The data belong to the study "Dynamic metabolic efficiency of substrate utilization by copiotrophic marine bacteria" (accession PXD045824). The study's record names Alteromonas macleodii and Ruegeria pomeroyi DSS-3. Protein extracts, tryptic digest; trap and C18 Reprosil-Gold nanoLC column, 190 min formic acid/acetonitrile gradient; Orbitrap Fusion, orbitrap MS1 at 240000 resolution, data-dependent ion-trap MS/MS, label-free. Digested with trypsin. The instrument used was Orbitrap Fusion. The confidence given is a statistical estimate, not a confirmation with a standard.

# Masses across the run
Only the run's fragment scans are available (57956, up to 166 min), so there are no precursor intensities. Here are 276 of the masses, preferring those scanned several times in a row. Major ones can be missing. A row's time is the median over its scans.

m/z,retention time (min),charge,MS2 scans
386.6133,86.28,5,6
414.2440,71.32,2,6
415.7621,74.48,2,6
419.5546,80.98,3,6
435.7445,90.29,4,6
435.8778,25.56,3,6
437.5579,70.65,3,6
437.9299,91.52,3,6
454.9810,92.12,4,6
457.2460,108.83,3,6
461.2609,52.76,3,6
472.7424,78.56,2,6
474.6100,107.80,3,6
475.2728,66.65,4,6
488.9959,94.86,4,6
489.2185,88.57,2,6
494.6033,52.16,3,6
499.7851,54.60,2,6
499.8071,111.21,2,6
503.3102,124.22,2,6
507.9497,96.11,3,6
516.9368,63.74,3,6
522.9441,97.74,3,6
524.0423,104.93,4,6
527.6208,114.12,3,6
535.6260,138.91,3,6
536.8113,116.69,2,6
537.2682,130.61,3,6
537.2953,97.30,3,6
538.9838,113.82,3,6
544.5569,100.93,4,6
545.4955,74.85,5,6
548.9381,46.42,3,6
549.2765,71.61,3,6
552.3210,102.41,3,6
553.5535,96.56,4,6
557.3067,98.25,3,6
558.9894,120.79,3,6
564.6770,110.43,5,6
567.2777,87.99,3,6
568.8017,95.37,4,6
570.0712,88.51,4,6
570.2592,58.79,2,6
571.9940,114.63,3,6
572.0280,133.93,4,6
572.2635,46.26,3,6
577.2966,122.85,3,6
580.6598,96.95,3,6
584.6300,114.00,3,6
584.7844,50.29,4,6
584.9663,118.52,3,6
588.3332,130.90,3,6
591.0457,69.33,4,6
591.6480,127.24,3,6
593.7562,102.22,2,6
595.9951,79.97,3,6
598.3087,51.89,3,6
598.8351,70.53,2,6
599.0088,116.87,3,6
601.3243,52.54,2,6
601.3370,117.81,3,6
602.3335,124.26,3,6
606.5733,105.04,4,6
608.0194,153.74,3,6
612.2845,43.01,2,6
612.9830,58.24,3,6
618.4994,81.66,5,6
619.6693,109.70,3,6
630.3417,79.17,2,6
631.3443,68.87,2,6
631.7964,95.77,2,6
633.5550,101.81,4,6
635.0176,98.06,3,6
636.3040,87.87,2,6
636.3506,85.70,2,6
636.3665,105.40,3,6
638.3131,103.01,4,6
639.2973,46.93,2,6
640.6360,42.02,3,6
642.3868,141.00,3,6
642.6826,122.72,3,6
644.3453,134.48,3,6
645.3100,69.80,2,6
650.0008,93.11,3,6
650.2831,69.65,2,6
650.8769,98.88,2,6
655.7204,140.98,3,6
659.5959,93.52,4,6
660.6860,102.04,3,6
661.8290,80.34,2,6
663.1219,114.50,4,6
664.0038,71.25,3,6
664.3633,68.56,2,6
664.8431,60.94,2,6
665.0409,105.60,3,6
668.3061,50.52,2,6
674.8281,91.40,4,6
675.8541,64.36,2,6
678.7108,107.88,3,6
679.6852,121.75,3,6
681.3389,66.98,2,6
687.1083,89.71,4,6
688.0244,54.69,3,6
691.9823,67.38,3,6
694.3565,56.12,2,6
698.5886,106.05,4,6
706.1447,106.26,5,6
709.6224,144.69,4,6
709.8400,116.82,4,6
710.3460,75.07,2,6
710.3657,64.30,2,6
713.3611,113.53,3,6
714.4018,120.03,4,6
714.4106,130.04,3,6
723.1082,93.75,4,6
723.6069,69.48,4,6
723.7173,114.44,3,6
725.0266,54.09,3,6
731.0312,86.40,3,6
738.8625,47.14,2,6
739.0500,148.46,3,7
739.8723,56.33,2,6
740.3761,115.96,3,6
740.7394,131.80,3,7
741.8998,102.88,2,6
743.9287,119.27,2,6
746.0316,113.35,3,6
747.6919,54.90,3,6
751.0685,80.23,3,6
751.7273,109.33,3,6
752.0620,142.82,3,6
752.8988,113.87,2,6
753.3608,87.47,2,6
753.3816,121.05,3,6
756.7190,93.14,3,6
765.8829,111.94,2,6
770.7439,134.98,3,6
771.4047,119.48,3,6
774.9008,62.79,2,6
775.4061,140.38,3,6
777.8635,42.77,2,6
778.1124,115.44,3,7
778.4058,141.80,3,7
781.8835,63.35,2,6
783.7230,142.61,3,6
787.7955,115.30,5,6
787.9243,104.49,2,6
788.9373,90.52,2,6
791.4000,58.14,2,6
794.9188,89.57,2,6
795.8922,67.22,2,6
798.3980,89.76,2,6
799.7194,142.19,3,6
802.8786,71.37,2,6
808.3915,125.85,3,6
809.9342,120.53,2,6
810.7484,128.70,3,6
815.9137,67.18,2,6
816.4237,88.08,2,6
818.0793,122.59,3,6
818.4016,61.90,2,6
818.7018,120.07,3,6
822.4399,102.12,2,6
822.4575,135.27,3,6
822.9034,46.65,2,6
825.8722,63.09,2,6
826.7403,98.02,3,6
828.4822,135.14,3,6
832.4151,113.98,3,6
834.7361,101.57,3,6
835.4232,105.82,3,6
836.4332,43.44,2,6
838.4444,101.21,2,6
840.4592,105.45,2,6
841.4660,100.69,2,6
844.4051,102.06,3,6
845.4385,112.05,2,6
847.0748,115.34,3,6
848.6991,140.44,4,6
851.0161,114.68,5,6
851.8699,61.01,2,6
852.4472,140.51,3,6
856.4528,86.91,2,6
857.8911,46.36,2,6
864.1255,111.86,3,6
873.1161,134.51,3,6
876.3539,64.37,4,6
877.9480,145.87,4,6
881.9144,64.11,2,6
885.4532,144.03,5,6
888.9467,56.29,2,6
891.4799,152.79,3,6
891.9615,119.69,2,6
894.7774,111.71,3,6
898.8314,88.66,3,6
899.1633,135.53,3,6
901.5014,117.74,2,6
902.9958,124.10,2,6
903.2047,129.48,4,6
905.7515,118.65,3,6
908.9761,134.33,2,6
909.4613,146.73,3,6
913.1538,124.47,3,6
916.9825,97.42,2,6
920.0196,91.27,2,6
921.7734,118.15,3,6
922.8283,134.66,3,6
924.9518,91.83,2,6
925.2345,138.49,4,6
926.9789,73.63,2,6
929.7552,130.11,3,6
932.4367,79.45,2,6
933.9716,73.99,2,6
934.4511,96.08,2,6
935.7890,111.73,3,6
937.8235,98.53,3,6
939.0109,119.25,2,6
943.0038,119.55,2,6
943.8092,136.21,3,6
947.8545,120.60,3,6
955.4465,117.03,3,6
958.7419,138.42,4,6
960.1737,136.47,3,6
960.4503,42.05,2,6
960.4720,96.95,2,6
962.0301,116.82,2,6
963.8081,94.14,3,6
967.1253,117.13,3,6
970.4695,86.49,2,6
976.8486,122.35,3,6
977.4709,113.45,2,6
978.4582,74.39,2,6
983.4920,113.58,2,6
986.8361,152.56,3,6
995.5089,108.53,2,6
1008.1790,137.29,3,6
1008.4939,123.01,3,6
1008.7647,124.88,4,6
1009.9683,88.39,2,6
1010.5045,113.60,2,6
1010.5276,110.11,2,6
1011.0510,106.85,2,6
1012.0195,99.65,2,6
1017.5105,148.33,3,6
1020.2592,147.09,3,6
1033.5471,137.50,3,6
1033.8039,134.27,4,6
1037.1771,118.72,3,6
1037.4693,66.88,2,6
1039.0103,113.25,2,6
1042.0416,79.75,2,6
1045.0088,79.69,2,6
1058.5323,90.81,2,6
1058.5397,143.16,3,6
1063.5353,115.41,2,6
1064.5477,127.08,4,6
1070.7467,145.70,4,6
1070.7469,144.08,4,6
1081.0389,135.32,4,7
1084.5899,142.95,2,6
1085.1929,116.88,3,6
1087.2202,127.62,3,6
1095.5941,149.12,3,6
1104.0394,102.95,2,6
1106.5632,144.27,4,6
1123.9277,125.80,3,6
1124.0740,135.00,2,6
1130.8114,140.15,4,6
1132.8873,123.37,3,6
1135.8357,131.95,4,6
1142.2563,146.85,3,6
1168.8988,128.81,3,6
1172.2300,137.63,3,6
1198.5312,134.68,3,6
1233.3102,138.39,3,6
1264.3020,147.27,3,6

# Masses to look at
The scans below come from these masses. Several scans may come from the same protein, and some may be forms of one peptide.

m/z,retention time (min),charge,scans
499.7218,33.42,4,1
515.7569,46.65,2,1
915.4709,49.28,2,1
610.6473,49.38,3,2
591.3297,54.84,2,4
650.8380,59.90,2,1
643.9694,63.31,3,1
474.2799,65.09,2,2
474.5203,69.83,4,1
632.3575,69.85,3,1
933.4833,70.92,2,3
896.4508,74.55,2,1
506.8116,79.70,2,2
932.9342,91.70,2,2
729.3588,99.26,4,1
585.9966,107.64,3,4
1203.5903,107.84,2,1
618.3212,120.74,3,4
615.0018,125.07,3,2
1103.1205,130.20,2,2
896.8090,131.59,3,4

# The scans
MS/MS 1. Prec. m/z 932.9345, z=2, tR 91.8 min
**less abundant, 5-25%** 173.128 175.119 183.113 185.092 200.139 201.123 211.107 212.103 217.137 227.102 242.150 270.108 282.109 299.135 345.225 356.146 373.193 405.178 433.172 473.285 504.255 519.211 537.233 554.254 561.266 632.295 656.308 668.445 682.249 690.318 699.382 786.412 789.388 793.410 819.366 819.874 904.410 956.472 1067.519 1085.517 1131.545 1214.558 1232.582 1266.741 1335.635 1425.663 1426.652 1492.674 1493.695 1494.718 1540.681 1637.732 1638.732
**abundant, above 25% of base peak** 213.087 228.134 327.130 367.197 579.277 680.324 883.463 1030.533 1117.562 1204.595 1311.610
Peak identities:
a2	200.14
b2-NH3	211.11
b2	228.13
int. PDG	270.11
int. NPD	327.13
int. PEE	356.15
y3	367.20
int. PDGY	433.17
int. PEEY	519.21
b5-NH3	537.23
b5	554.25
y5-H2O	561.27
y5	579.28
int. PEEYL	632.30
y11++	656.31
y6	680.32
y7	793.41
y14++	819.37
y14++ 13C	819.87
y8	956.47
y9	1085.52
y10	1214.56
y11	1311.61
y12	1425.66
y13	1540.68
y14	1637.73
y14 13C	1638.73
Rank 1: LNPDNPEEYLTPDGYK
Estimated probability: 0.99
Runners-up: none found
Protein: Penicillin amidase family protein (SPO2078, Q5LRP7)

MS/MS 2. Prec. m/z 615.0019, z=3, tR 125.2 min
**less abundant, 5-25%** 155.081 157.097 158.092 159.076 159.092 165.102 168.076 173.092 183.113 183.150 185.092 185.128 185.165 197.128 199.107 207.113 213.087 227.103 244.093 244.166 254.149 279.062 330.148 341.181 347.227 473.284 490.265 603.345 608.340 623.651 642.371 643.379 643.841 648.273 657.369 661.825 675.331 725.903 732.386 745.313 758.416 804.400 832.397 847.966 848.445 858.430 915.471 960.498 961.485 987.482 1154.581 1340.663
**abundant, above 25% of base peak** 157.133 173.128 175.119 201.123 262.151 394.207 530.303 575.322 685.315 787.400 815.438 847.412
Peak identities:
a2	173.13
b2-H2O	183.11
b2	201.12
int. PMT	330.15
y3	347.23
y7++	394.21
y5	575.32
y7	787.40
y8	858.43
y9	987.48
y11-NH3	1154.58
Rank 1: SLLSAVTALEAPDPMTVK
Estimated probability: 0.90
Runners-up: none found
Protein: Oligopeptide/dipeptide ABC transporter, periplasmic substrate-binding protein (SPO1647, Q5LSW7)
Likely also present: ALDRDNFMSPEEAKEWGHIDEIVESR (5+, m/z 615.49): y1 175.12, b2 185.13, y2 262.15, y4 490.27, y5 603.35, y6 732.39, b7 832.40, y7 847.41, y8 960.50, y11 1340.66

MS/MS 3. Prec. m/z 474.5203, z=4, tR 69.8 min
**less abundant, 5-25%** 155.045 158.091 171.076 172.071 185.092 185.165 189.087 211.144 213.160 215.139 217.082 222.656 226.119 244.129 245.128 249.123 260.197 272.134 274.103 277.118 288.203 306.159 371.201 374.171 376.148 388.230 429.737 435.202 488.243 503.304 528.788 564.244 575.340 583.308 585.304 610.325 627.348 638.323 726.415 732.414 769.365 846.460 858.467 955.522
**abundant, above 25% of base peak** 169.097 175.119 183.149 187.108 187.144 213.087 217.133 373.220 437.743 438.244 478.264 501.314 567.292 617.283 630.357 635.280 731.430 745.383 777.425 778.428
Peak identities:
b2-NH3	155.05
y1-NH3	158.09
b2	172.07
y1	175.12
b5-NH3++	249.12
y3	373.22
y7++	429.74
y8++	478.26
y4	488.24
y9++	528.79
y15+++	575.34
int. PIKED	583.31
b6-NH3	610.33
y5	617.28
b6	627.35
b7	726.42
y6	745.38
y7	858.47
y8	955.52
Rank 1: GNVDKIVLTPIKEDPTR
Estimated probability: 0.99
Runners-up: none found
Protein: Oligopeptide/dipeptide ABC transporter, periplasmic substrate-binding protein (SPO3774, Q5LLZ1)
Likely also present: APFELVNR (2+, m/z 473.26): b2 169.10, y3 388.23, y4 501.31, y5 630.36, y6 777.43

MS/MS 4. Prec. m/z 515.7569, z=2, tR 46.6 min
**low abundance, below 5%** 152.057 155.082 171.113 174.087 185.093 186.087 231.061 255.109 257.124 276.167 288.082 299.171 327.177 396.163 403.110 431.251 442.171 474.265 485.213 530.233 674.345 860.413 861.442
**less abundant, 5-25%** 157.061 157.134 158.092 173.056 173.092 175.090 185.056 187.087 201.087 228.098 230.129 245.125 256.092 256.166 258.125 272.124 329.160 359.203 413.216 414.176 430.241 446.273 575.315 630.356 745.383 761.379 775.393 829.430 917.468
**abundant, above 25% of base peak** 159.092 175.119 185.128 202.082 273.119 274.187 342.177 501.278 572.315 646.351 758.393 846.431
Peak identities:
y1-NH3	158.09
immonium W	159.09
a2	174.09
y1	175.12
b2-NH3	185.06
int. PS	185.09
int. NA	186.09
b2	202.08
int. AW-CO	230.13
a3	245.13
b3-H2O	255.11
b3-NH3	256.09
int. AW	258.13
b3	273.12
int. AWA	329.16
y3-NH3	342.18
y3	359.20
y4-NH3	413.22
y4	430.24
b4-NH3	442.17
y5	501.28
b5	530.23
y6	572.32
y7	758.39
y8	829.43
Rank 1: SNAWAAAPSR
Estimated probability: 0.99
Runners-up: none found
Protein: Penicillin amidase family protein (SPO2078, Q5LRP7)

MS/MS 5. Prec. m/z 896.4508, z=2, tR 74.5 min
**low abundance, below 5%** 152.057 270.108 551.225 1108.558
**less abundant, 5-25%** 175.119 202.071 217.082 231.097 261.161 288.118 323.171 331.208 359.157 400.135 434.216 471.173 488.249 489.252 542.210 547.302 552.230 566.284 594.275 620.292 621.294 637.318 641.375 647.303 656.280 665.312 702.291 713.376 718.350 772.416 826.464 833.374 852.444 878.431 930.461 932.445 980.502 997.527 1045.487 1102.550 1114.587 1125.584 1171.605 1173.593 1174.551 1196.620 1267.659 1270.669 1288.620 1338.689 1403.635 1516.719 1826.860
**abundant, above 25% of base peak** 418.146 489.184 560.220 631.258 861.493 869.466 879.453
Peak identities:
y1	175.12
b3-H2O	270.11
b3	288.12
b4	359.16
b6	621.29
y10	1114.59
y11	1171.61
y12	1270.67
Rank 1: ASEAYVGPSQNLTLADR
Estimated probability: 0.90
Runners-up: none found
Protein: Penicillin amidase family protein (SPO2078, Q5LRP7)

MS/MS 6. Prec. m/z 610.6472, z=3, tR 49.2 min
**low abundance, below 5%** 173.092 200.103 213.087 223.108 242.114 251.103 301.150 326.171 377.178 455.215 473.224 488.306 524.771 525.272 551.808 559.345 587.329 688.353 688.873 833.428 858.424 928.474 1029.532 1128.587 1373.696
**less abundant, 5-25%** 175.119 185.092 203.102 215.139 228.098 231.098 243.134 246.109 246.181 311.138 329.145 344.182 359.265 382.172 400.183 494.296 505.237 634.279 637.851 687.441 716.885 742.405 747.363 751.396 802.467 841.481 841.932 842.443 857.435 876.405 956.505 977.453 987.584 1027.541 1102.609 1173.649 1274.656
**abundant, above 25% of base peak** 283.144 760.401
Peak identities:
int. TA	173.09
int. TT-H2O	185.09
int. TT	203.10
int. YS-CO	223.11
int. SGT-H2O	228.10
int. SGT	246.11
y2	246.18
int. YS	251.10
a2	283.14
int. DGK	301.15
b2	311.14
y3	359.27
y4	488.31
y9++	494.30
y10++	551.81
y5	559.35
y11++	587.33
y12++	637.85
y6	687.44
y14++	716.89
y15-H2O++	751.40
y15++	760.40
y7	802.47
y16++	841.93
y9	987.58
y10	1102.61
y11	1173.65
Rank 1: FYSGTTADGKDKAELVK
Estimated probability: 0.99
Runners-up: none found
Protein: Oligopeptide/dipeptide ABC transporter, periplasmic substrate-binding protein (SPO3774, Q5LLZ1)
Likely also present: LETEIEGASDR (2+, m/z 610.29): y1 175.12, b2 243.13, b3 344.18, y3 377.18, b4 473.22, y5 505.24, y6 634.28, y7 747.36, y8 876.41, y9 977.45

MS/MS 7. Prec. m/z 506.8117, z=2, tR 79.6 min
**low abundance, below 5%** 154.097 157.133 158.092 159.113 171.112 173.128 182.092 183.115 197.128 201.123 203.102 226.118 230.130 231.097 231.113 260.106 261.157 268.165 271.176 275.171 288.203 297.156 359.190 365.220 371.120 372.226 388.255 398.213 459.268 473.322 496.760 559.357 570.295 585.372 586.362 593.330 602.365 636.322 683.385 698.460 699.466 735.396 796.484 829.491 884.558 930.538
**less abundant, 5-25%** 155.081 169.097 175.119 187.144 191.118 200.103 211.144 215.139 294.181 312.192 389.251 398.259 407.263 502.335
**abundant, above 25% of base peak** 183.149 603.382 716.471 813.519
Peak identities:
y1-NH3	158.09
int. AP	169.10
y1	175.12
b3-H2O	182.09
int. PI-CO	183.15
int. IT-CO	187.14
int. IT-H2O	197.13
b3	200.10
int. PI	211.14
int. IT	215.14
y2-NH3	271.18
y2	288.20
int. PIT-H2O	294.18
b4	297.16
int. PIT	312.19
y3-NH3	372.23
y3	389.25
y7-H2O++	398.26
y7++	407.26
y4	502.34
y5-H2O	585.37
y5-NH3	586.36
y5	603.38
y6-H2O	698.46
y6	716.47
y7	813.52
y8	884.56
Rank 1: GAAPITLTLR
Estimated probability: 0.99
Runners-up: none found
Protein: Penicillin amidase family protein (SPO2078, Q5LRP7)

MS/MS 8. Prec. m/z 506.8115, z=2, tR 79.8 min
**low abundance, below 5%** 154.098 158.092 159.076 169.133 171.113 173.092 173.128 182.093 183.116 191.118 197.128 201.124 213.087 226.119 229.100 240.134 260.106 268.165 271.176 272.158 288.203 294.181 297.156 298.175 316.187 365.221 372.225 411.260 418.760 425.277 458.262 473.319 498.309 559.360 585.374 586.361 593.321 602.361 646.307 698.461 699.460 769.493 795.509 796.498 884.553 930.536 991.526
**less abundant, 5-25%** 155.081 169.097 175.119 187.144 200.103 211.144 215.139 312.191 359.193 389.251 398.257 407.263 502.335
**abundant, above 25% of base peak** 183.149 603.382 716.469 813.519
The same precursor as scan 7 and at about the same time. The peaks in common include scan 7's y2, y3, y4, y5, y6, y7, y7++ and y8.
Peak identities:
y1-NH3	158.09
int. AP	169.10
y1	175.12
b3-H2O	182.09
int. PI-CO	183.15
int. IT-CO	187.14
int. IT-H2O	197.13
b3	200.10
int. PI	211.14
int. IT	215.14
int. AAP	240.13
y2-NH3	271.18
y2	288.20
int. PIT-H2O	294.18
b4	297.16
int. TLT-H2O	298.18
int. PIT	312.19
int. TLT	316.19
y3-NH3	372.23
y3	389.25
y7-H2O++	398.26
y7++	407.26
int. PITL	425.28
y4	502.34
y5-H2O	585.37
y5-NH3	586.36
y5	603.38
y6-H2O	698.46
y6	716.47
y7-H2O	795.51
y7-NH3	796.50
y7	813.52
y8	884.55
Rank 1: GAAPITLTLR
Estimated probability: 0.99
Runners-up: none found
Protein: Penicillin amidase family protein (SPO2078, Q5LRP7)

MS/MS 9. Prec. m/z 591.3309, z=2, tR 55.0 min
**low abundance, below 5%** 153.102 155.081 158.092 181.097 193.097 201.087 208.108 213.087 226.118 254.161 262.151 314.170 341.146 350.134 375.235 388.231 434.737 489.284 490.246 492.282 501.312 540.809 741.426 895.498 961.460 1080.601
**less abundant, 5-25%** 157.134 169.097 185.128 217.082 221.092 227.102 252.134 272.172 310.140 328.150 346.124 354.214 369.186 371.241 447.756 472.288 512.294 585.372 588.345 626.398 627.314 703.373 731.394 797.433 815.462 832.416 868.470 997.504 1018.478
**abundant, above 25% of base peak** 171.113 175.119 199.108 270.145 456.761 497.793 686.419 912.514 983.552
Peak identities:
y1-NH3	158.09
int. PA	169.10
a2	171.11
y1	175.12
b2-H2O	181.10
b2	199.11
int. PE	227.10
b3-H2O	252.13
b3	270.15
int. PET-H2O	310.14
int. PET	328.15
y3-NH3	354.21
y3	371.24
y8-H2O++	447.76
y8++	456.76
y4	472.29
y9++	492.28
y10++	540.81
y5	585.37
y6	686.42
y7	815.46
y8	912.51
y9	983.55
y10	1080.60
Rank 1: TPAPETITPVR
Estimated probability: 0.99
Runners-up: none found
Protein: Uncharacterized protein (SPO3137, Q5LNR6)

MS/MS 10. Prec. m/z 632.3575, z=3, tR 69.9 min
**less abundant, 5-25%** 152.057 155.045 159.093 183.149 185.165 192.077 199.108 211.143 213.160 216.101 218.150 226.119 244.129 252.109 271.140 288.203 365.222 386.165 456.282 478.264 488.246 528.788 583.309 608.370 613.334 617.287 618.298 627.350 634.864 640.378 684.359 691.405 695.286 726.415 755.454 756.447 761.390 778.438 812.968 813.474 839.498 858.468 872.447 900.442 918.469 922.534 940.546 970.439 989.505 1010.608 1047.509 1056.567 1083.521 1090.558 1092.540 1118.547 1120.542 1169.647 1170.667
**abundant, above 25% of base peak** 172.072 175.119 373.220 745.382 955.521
Same neutral mass as scan 3, at another charge and at about the same time. Shared peaks include scan 3's y3, y4, y5, y6, y7, y8, y8++ and y9++.
Peak identities:
b2-NH3	155.05
b2	172.07
y1	175.12
int. PI-CO	183.15
int. IV-CO	185.17
int. TP	199.11
int. PI	211.14
int. IV	213.16
int. DK	244.13
b3	271.14
y3	373.22
b4	386.17
int. VDKI	456.28
y8++	478.26
y4	488.25
y9++	528.79
int. PIKED	583.31
y5	617.29
b6	627.35
y11++	634.86
y12++	691.41
b7	726.42
y6	745.38
y13++	755.45
y14++	812.97
y14++ 13C	813.47
b8	839.50
y7	858.47
b9-H2O	922.53
b9	940.55
y8	955.52
y9	1056.57
y10	1169.65
Rank 1: GNVDKIVLTPIKEDPTR
Estimated probability: 0.99
Runners-up: none found
Protein: Oligopeptide/dipeptide ABC transporter, periplasmic substrate-binding protein (SPO3774, Q5LLZ1)

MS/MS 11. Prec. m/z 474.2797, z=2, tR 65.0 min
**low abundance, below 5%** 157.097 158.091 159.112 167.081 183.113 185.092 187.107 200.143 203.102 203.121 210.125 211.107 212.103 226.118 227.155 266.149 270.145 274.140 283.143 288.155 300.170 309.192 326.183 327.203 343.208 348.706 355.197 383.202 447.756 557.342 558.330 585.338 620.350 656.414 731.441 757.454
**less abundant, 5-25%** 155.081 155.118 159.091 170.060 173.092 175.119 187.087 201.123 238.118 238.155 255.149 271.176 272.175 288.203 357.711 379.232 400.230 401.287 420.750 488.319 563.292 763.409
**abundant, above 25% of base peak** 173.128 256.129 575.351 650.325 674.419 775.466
Peak identities:
b2-H2O	155.08
y1-NH3	158.09
int. VS-CO	159.11
b2	173.09
int. TV-CO	173.13
y1	175.12
int. TV-H2O	183.11
int. TT-H2O	185.09
int. VS	187.11
int. TV	201.12
int. TT	203.10
b3-H2O	256.13
int. TVS-H2O	270.15
y2-NH3	271.18
b3	274.14
int. TVS	288.16
y2	288.20
b4-H2O	355.20
y7-H2O++	379.23
y3	401.29
y4	488.32
y5-H2O	557.34
y5-NH3	558.33
y5	575.35
y6-H2O	656.41
y6	674.42
y7-H2O	757.45
y7	775.47
Rank 1: ATTVSSILR
Estimated probability: 0.99
Runners-up: none found
Protein: Trk system potassium uptake protein TrkA (trkA, Q5LRP2)
Likely also present: WISYGPAR (2+, m/z 475.25): b2 300.17, y3 343.21, y4 400.23, y5 563.29, y6 650.33, y7 763.41

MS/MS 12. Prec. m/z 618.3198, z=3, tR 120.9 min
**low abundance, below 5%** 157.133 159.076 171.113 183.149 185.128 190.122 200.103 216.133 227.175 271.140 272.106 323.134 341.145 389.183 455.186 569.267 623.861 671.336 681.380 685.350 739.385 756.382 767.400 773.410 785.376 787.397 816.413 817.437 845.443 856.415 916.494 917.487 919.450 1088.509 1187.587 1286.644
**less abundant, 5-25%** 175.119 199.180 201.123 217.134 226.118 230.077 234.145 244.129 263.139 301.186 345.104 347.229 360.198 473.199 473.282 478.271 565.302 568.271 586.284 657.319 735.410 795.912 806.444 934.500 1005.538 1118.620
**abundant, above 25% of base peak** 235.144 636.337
Peak identities:
int. IA-CO	157.13
int. AS	159.08
int. AV	171.11
int. IA	185.13
int. AQ	200.10
int. LS	201.12
y2-H2O	216.13
int. ND	230.08
y2	234.15
a2	235.14
int. DK	244.13
b2	263.14
int. AQA	271.14
int. NDD	345.10
y3	347.23
int. VASM	389.18
int. NDDK	473.20
y4	478.27
y5	565.30
y12++	623.86
y6	636.34
y13++	681.38
y7	735.41
y15-NH3++	787.40
y15++	795.91
y8	806.44
y16++	845.44
y9-H2O	916.49
b8	919.45
y9	934.50
y10	1005.54
y11	1118.62
Rank 1: YVNDDKIAQAVASMLSK
Estimated probability: 0.99
Runners-up: none found
Protein: Oligopeptide/dipeptide ABC transporter, periplasmic substrate-binding protein (SPO3774, Q5LLZ1)
Likely also present: ILDPQVVGEEHYQVAR (3+, m/z 618.32): y1 175.12, b2 227.18, y4 473.28, y6 773.41, y9 1088.51, y10 1187.59, y11 1286.64

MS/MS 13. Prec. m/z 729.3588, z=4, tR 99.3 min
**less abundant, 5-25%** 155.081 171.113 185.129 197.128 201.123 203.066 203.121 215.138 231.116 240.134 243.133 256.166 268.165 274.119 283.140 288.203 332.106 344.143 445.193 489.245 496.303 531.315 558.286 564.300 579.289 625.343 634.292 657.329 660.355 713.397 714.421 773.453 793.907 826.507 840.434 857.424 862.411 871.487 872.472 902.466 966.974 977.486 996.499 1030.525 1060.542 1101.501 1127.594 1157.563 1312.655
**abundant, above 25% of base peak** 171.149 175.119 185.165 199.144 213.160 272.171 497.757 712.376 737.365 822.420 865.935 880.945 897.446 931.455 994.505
Peak identities:
y1	175.12
a2	185.17
b2	213.16
int. PGQ	283.14
y2	288.20
int. SDE	332.11
int. LDD	344.14
int. LSDE	445.19
y9-NH3++	489.25
y4	496.30
y9++	497.76
y10++	579.29
y5	625.34
y6	712.38
y7-H2O	822.42
y7	840.43
b8	857.42
y8	897.45
y9-NH3	977.49
y9	994.51
y10	1157.56
Rank 1: VLSDEIAEKTAQELDDYPGQSEAHLR
Estimated probability: 0.90
Runners-up: none found
Protein: Class II aldolase/adducin N-terminal domain protein (SPO3749, Q5LM15)
Likely also present: VVLDPGHGGIDPGAEIEGVVEK (3+, m/z 729.71): b2 199.14, y5 531.32, y6 660.36, b11 1060.54, y11 1127.59

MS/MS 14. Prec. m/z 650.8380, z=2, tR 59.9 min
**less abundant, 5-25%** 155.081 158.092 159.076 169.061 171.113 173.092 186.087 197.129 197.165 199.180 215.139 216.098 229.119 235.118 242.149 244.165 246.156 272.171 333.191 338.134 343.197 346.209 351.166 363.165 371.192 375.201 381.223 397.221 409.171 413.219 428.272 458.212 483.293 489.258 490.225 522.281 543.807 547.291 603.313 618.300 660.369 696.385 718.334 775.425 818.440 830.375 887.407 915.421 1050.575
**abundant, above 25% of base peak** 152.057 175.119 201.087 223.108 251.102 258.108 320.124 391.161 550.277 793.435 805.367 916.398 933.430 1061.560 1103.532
Peak identities:
a2	223.11
y2	244.17
b2	251.10
b3-H2O	320.12
b3	338.13
y3	381.22
b4-H2O	391.16
y7++	397.22
b4	409.17
int. PPAF	413.22
b5-H2O	490.23
int. PPAFH	550.28
y6	696.39
y7	793.44
y10	1050.58
Rank 1: SYSAVPPAFHPK
Estimated probability: 0.99
Runners-up: none found
Protein: Uncharacterized protein (SPO3137, Q5LNR6)

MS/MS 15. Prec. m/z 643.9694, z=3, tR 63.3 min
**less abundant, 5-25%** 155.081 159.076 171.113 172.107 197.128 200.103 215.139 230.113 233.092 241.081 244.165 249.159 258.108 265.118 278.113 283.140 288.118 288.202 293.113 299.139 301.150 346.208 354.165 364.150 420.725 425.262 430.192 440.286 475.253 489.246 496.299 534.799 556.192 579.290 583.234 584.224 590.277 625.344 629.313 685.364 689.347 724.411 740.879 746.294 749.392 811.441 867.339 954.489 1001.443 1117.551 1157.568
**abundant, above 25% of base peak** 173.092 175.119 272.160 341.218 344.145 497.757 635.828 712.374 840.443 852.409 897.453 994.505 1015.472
Against scan 13, this peptide measures about 984.52 Da lighter. Shared peaks include that scan's y4, y5, y6, y8, y9, y9++, y10 and y10++.
Peak identities:
b2-H2O	155.08
int. AQ-CO	172.11
b2	173.09
y1	175.12
int. AQ	200.10
int. QE-CO	230.11
int. QE	258.11
b3-H2O	283.14
int. SEA	288.12
y2	288.20
b3	301.15
int. LDD	344.15
y3	425.26
b4	430.19
y9-NH3++	489.25
y4	496.30
y9++	497.76
y10++	579.29
y5	625.34
y6	712.37
y8	897.45
y9	994.51
y10	1157.57
Rank 1: TAQELDDYPGQSEAHLR
Estimated probability: 0.99
Runners-up: none found
Protein: Class II aldolase/adducin N-terminal domain protein (SPO3749, Q5LM15)
Likely also present: SAIYYVDEAQK (2+, m/z 643.82): b2 159.08, b3 272.16, y3 346.21, y4 475.25, y5 590.28, y6 689.35, y7 852.41, y8 1015.47

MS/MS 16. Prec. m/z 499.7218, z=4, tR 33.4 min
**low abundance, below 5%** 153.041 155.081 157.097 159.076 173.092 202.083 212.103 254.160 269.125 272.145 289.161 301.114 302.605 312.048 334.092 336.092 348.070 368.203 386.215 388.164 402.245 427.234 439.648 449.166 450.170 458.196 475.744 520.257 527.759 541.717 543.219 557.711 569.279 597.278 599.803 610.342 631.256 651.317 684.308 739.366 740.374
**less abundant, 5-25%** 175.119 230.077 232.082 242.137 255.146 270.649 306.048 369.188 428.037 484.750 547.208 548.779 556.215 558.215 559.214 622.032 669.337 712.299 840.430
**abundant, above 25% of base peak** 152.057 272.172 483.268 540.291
Peak identities: -
Rank 1: not identified

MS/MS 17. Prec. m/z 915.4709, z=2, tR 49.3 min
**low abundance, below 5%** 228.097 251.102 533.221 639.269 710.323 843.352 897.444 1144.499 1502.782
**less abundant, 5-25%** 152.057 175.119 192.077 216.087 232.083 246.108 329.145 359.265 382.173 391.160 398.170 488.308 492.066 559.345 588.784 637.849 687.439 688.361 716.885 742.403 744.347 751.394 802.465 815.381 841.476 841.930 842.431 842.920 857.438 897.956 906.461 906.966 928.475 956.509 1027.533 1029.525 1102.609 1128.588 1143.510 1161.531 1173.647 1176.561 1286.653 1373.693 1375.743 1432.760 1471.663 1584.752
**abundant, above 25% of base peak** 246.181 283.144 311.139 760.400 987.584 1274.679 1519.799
The same neutral mass as scan 6, at another charge and at about the same time. The peaks in common include that scan's y7, y9, y10, y11, y12++, y14++, y15++ and y16++.
Peak identities:
int. SGT-H2O	228.10
int. SGT	246.11
y2	246.18
int. YS	251.10
a2	283.14
b2	311.14
y3	359.27
b3	398.17
y4	488.31
y5	559.35
y12++	637.85
y6	687.44
y14++	716.89
y15-H2O++	751.39
y15++	760.40
y7	802.47
y16++	841.93
y16++ 13C	842.43
b8	843.35
precursor-H2O++	906.46
precursor-H2O++ 13C	906.97
y9	987.58
y10	1102.61
y11	1173.65
y13	1375.74
y14	1432.76
b14	1471.66
y15	1519.80
b15	1584.75
Rank 1: FYSGTTADGKDKAELVK
Estimated probability: 0.99
Runners-up: none found
Protein: Oligopeptide/dipeptide ABC transporter, periplasmic substrate-binding protein (SPO3774, Q5LLZ1)

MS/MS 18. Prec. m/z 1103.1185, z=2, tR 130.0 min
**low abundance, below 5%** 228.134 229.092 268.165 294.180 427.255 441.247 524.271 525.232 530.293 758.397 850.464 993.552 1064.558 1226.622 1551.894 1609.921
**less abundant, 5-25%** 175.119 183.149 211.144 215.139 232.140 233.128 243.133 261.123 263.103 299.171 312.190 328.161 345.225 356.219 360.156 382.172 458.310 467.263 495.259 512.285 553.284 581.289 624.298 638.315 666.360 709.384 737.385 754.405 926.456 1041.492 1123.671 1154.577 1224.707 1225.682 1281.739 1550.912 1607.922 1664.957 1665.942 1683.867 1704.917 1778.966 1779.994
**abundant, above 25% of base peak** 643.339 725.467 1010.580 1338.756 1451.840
Peak identities:
y1	175.12
int. IP-CO	183.15
int. IP	211.14
a2	215.14
int. IGG	228.13
int. NGG	229.09
y2	232.14
b2	243.13
int. IPG	268.17
int. TIP-H2O	294.18
int. LAN	299.17
int. TIP	312.19
int. NGGV	328.16
y3	345.23
b3	356.22
b4	427.26
y4	458.31
b5-NH3	524.27
int. PGMPAV	553.28
b6-NH3	581.29
b7-NH3	638.32
y7	725.47
b8-NH3	737.39
b8	754.41
b9-NH3	850.46
y10-NH3	993.55
y10	1010.58
b12-H2O	1064.56
y11	1123.67
y12	1224.71
y13	1281.74
y14	1338.76
y15	1451.84
y16	1550.91
y17	1607.92
y18	1664.96
Rank 1: LELANGGVIGGTIPGMPAVLLGR
Estimated probability: 0.90
Runners-up: none found
Protein: Penicillin amidase family protein (SPO2078, Q5LRP7)
Likely also present: DFPYPLTFALDPADPQAAEK (2+, m/z 1103.53): b2 263.10, b3 360.16, y6 643.34, y9 926.46, y10 1041.49, y16 1683.87

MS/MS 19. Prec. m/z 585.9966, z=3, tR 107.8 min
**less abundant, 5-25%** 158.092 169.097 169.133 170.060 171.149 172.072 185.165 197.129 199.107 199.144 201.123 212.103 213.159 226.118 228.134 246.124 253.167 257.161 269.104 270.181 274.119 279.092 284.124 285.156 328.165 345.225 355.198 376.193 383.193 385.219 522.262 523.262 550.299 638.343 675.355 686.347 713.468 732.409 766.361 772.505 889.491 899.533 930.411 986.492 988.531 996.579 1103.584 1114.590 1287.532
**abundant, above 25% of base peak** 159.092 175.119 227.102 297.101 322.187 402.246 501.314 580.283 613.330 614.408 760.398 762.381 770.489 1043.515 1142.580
Peak identities:
y1-NH3	158.09
y1	175.12
int. VL-CO	185.17
int. PE-CO	199.11
int. VL	213.16
int. PE	227.10
int. VGA	228.13
b2-NH3	253.17
y2-NH3	257.16
int. GVL	270.18
int. PEG	284.12
y3	345.23
int. PEGV	383.19
b3	385.22
y4	402.25
y5	501.31
b9++	522.26
b5	613.33
y7	713.47
a6	732.41
b6	760.40
y8	770.49
y9	899.53
b8	986.49
y10	996.58
b9	1043.52
a10	1114.59
b10	1142.58
Rank 1: LRDIDFPEGVLVGAVR
Estimated probability: 0.99
Runners-up: none found
Protein: Trk system potassium uptake protein TrkA (trkA, Q5LRP2)

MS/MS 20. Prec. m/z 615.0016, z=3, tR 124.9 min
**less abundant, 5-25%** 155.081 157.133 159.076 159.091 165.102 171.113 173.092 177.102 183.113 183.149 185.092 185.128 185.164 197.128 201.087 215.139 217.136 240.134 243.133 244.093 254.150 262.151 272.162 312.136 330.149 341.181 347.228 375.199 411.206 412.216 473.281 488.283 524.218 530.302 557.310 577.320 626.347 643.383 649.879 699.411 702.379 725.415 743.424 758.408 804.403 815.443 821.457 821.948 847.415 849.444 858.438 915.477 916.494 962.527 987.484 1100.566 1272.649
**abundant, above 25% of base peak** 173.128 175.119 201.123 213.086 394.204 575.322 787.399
Same precursor as scan 2 and at about the same time. Shared peaks include scan 2's b2, y3, y5, y7, y7++, y8 and y9.
Peak identities:
int. TA-H2O	155.08
int. AL-CO	157.13
int. SA	159.08
int. AV	171.11
int. TA	173.09
a2	173.13
b2-H2O	183.11
int. PD-CO	185.09
int. AL	185.13
int. EA	201.09
b2	201.12
int. PD	213.09
int. LE-CO	215.14
int. LE	243.13
int. LSA-H2O	254.15
int. LSA	272.16
int. PMT-H2O	312.14
int. PMT	330.15
y3	347.23
y7++	394.20
y5-H2O	557.31
y5	575.32
b8-H2O	725.42
b8	743.42
y7	787.40
y8	858.44
y9	987.48
y10	1100.57
y12	1272.65
Rank 1: SLLSAVTALEAPDPMTVK
Estimated probability: 0.90
Runners-up: none found
Protein: Oligopeptide/dipeptide ABC transporter, periplasmic substrate-binding protein (SPO1647, Q5LSW7)

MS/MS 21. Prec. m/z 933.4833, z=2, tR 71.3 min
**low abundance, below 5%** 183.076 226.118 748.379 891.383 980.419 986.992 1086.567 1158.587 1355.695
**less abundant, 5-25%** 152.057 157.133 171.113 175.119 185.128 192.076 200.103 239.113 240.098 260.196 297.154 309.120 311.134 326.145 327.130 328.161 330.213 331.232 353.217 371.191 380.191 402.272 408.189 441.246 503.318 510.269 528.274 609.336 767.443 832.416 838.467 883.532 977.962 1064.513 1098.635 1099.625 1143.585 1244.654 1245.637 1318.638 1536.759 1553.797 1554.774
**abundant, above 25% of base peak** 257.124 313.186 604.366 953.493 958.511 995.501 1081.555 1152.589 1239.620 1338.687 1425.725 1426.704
Peak identities:
a2	157.13
b2	185.13
int. AQ	200.10
int. QQ	257.12
y2	260.20
b3	313.19
int. AQQ	328.16
y3	331.23
y4	402.27
b4	441.25
y5	503.32
b5-H2O	510.27
b5	528.27
y6	604.37
b6-H2O	609.34
y16-H2O++	832.42
y8	838.47
y9	953.49
y10-NH3	1064.51
y10	1081.56
y11	1152.59
y12	1239.62
y13	1338.69
y14	1425.73
y15-NH3	1536.76
Rank 1: LAQQSVSAQDAYTTAALK
Estimated probability: 0.99
Runners-up: none found
Protein: Penicillin amidase family protein (SPO2078, Q5LRP7)

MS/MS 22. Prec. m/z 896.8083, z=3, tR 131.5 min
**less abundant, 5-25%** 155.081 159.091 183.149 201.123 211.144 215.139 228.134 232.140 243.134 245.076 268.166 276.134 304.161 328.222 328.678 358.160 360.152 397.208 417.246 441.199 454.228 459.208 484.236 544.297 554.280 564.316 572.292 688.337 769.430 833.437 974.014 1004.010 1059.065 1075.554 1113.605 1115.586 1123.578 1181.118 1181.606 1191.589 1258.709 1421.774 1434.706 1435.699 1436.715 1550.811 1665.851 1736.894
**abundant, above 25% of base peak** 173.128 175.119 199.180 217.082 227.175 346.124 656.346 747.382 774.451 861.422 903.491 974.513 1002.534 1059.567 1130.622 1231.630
Peak identities:
int. GP	155.08
y1	175.12
int. PL-CO	183.15
a2	199.18
int. PL	211.14
int. IT	215.14
int. TD	217.08
b2	227.18
int. QV	228.13
int. EL	243.13
int. DE	245.08
int. LGP	268.17
y2	304.16
b3	328.22
int. TDE	346.12
int. DEL	358.16
int. ELGP	397.21
y3	417.25
int. QVEP	454.23
int. ITDE	459.21
a5	544.30
b5-H2O	554.28
y4	564.32
b5	572.29
y6	774.45
y13++	833.44
y7	903.49
y16++	974.01
y16++ 13C	974.51
y17++	1002.53
y18++	1059.07
y18++ 13C	1059.57
y9-NH3	1113.61
y19++	1123.58
y9	1130.62
y20++	1181.12
y21++	1231.63
y10	1258.71
y11	1421.77
y12	1550.81
y13	1665.85
y14	1736.89
Rank 1: LITDELGPLADEYKQVEPLFIER
Estimated probability: 0.99
Runners-up: none found
Protein: Penicillin amidase family protein (SPO2078, Q5LRP7)

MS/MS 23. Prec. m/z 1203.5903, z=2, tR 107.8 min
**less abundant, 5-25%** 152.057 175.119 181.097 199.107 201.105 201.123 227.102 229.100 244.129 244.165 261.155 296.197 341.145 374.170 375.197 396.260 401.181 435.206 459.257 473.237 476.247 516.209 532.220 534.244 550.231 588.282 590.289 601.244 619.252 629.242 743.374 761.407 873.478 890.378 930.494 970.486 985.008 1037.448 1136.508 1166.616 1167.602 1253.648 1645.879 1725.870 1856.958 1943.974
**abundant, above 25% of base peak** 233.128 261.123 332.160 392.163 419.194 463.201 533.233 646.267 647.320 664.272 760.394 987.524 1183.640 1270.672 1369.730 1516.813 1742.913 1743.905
Peak identities:
int. PE-CO	199.11
a2	201.11
int. PE	227.10
b2	229.10
int. PY-CO	233.13
y2-NH3	244.13
int. PY	261.12
y2	261.16
int. PYA	332.16
int. NPE	341.15
int. PEF	374.17
y3	375.20
b3	392.16
int. PYAS	419.19
a4	435.21
b4	463.20
int. PEFV	473.24
y4	476.25
b5-H2O	532.22
int. PYASN	533.23
b5	550.23
y5	590.29
b6-H2O	646.27
y6	647.32
b6	664.27
y7-NH3	743.37
y7	760.39
y8	873.48
b8	890.38
y9	930.49
y10-NH3	970.49
y10	987.52
b9	1037.45
b10	1136.51
y12-NH3	1166.62
y12	1183.64
y13-NH3	1253.65
y13	1270.67
y14	1369.73
y15	1516.81
y16	1645.88
y17-NH3	1725.87
y17	1742.91
y17 13C	1743.91
y18	1856.96
y19	1943.97
Rank 1: MPYASNPEFVSPVGGILGNTNNK
Estimated probability: 0.99
Runners-up: none found
Protein: Penicillin amidase family protein (SPO2078, Q5LRP7)

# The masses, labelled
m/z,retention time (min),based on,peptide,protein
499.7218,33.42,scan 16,unlabelled,-
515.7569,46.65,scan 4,SNAWAAAPSR,Penicillin amidase family protein (Q5LRP7)
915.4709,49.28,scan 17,FYSGTTADGKDKAELVK,"Oligopeptide/dipeptide ABC transporter, periplasmic substrate-binding protein (Q5LLZ1)"
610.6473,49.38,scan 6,FYSGTTADGKDKAELVK,"Oligopeptide/dipeptide ABC transporter, periplasmic substrate-binding protein (Q5LLZ1)"
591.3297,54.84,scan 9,TPAPETITPVR,Uncharacterized protein (Q5LNR6)
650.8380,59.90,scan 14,SYSAVPPAFHPK,Uncharacterized protein (Q5LNR6)
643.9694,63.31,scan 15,TAQELDDYPGQSEAHLR,Class II aldolase/adducin N-terminal domain protein (Q5LM15)
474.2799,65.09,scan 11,ATTVSSILR,trkA
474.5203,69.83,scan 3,GNVDKIVLTPIKEDPTR,"Oligopeptide/dipeptide ABC transporter, periplasmic substrate-binding protein (Q5LLZ1)"
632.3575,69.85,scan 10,GNVDKIVLTPIKEDPTR,"Oligopeptide/dipeptide ABC transporter, periplasmic substrate-binding protein (Q5LLZ1)"
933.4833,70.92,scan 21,LAQQSVSAQDAYTTAALK,Penicillin amidase family protein (Q5LRP7)
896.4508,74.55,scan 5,ASEAYVGPSQNLTLADR,Penicillin amidase family protein (Q5LRP7)
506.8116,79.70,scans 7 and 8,GAAPITLTLR,Penicillin amidase family protein (Q5LRP7)
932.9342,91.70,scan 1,LNPDNPEEYLTPDGYK,Penicillin amidase family protein (Q5LRP7)
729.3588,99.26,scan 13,VLSDEIAEKTAQELDDYPGQSEAHLR,Class II aldolase/adducin N-terminal domain protein (Q5LM15)
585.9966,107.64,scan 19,LRDIDFPEGVLVGAVR,trkA
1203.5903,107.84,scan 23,MPYASNPEFVSPVGGILGNTNNK,Penicillin amidase family protein (Q5LRP7)
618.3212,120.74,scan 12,YVNDDKIAQAVASMLSK,"Oligopeptide/dipeptide ABC transporter, periplasmic substrate-binding protein (Q5LLZ1)"
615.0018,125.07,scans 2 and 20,SLLSAVTALEAPDPMTVK,"Oligopeptide/dipeptide ABC transporter, periplasmic substrate-binding protein (Q5LSW7)"
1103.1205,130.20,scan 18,LELANGGVIGGTIPGMPAVLLGR,Penicillin amidase family protein (Q5LRP7)
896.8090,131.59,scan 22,LITDELGPLADEYKQVEPLFIER,Penicillin amidase family protein (Q5LRP7)

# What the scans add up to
- Scans 1, 4, 5, 7, 8, 18, 21, 22 and 23: 8 peptides of Penicillin amidase family protein (SPO2078, Q5LRP7). These scans cover residues 120-137, 262-271, 298-320, 343-358, 371-380, 437-453, 492-514 and 626-648 of its 822 residues.
- Scans 3, 6, 10, 12 and 17: 3 peptides of Oligopeptide/dipeptide ABC transporter, periplasmic substrate-binding protein (SPO3774, Q5LLZ1). These scans cover residues 162-178, 220-236 and 366-382 of its 519 residues.
- Scans 9 and 14: 2 peptides of Uncharacterized protein (SPO3137, Q5LNR6). These scans cover residues 67-77 and 85-96 of its 195 residues.
- Scans 11 and 19: 2 peptides of Trk system potassium uptake protein TrkA (trkA, Q5LRP2). These scans cover residues 356-364 and 400-415 of its 458 residues.
- Scans 13 and 15: 2 peptides of Class II aldolase/adducin N-terminal domain protein (SPO3749, Q5LM15). These scans cover residues 211-236 of its 251 residues.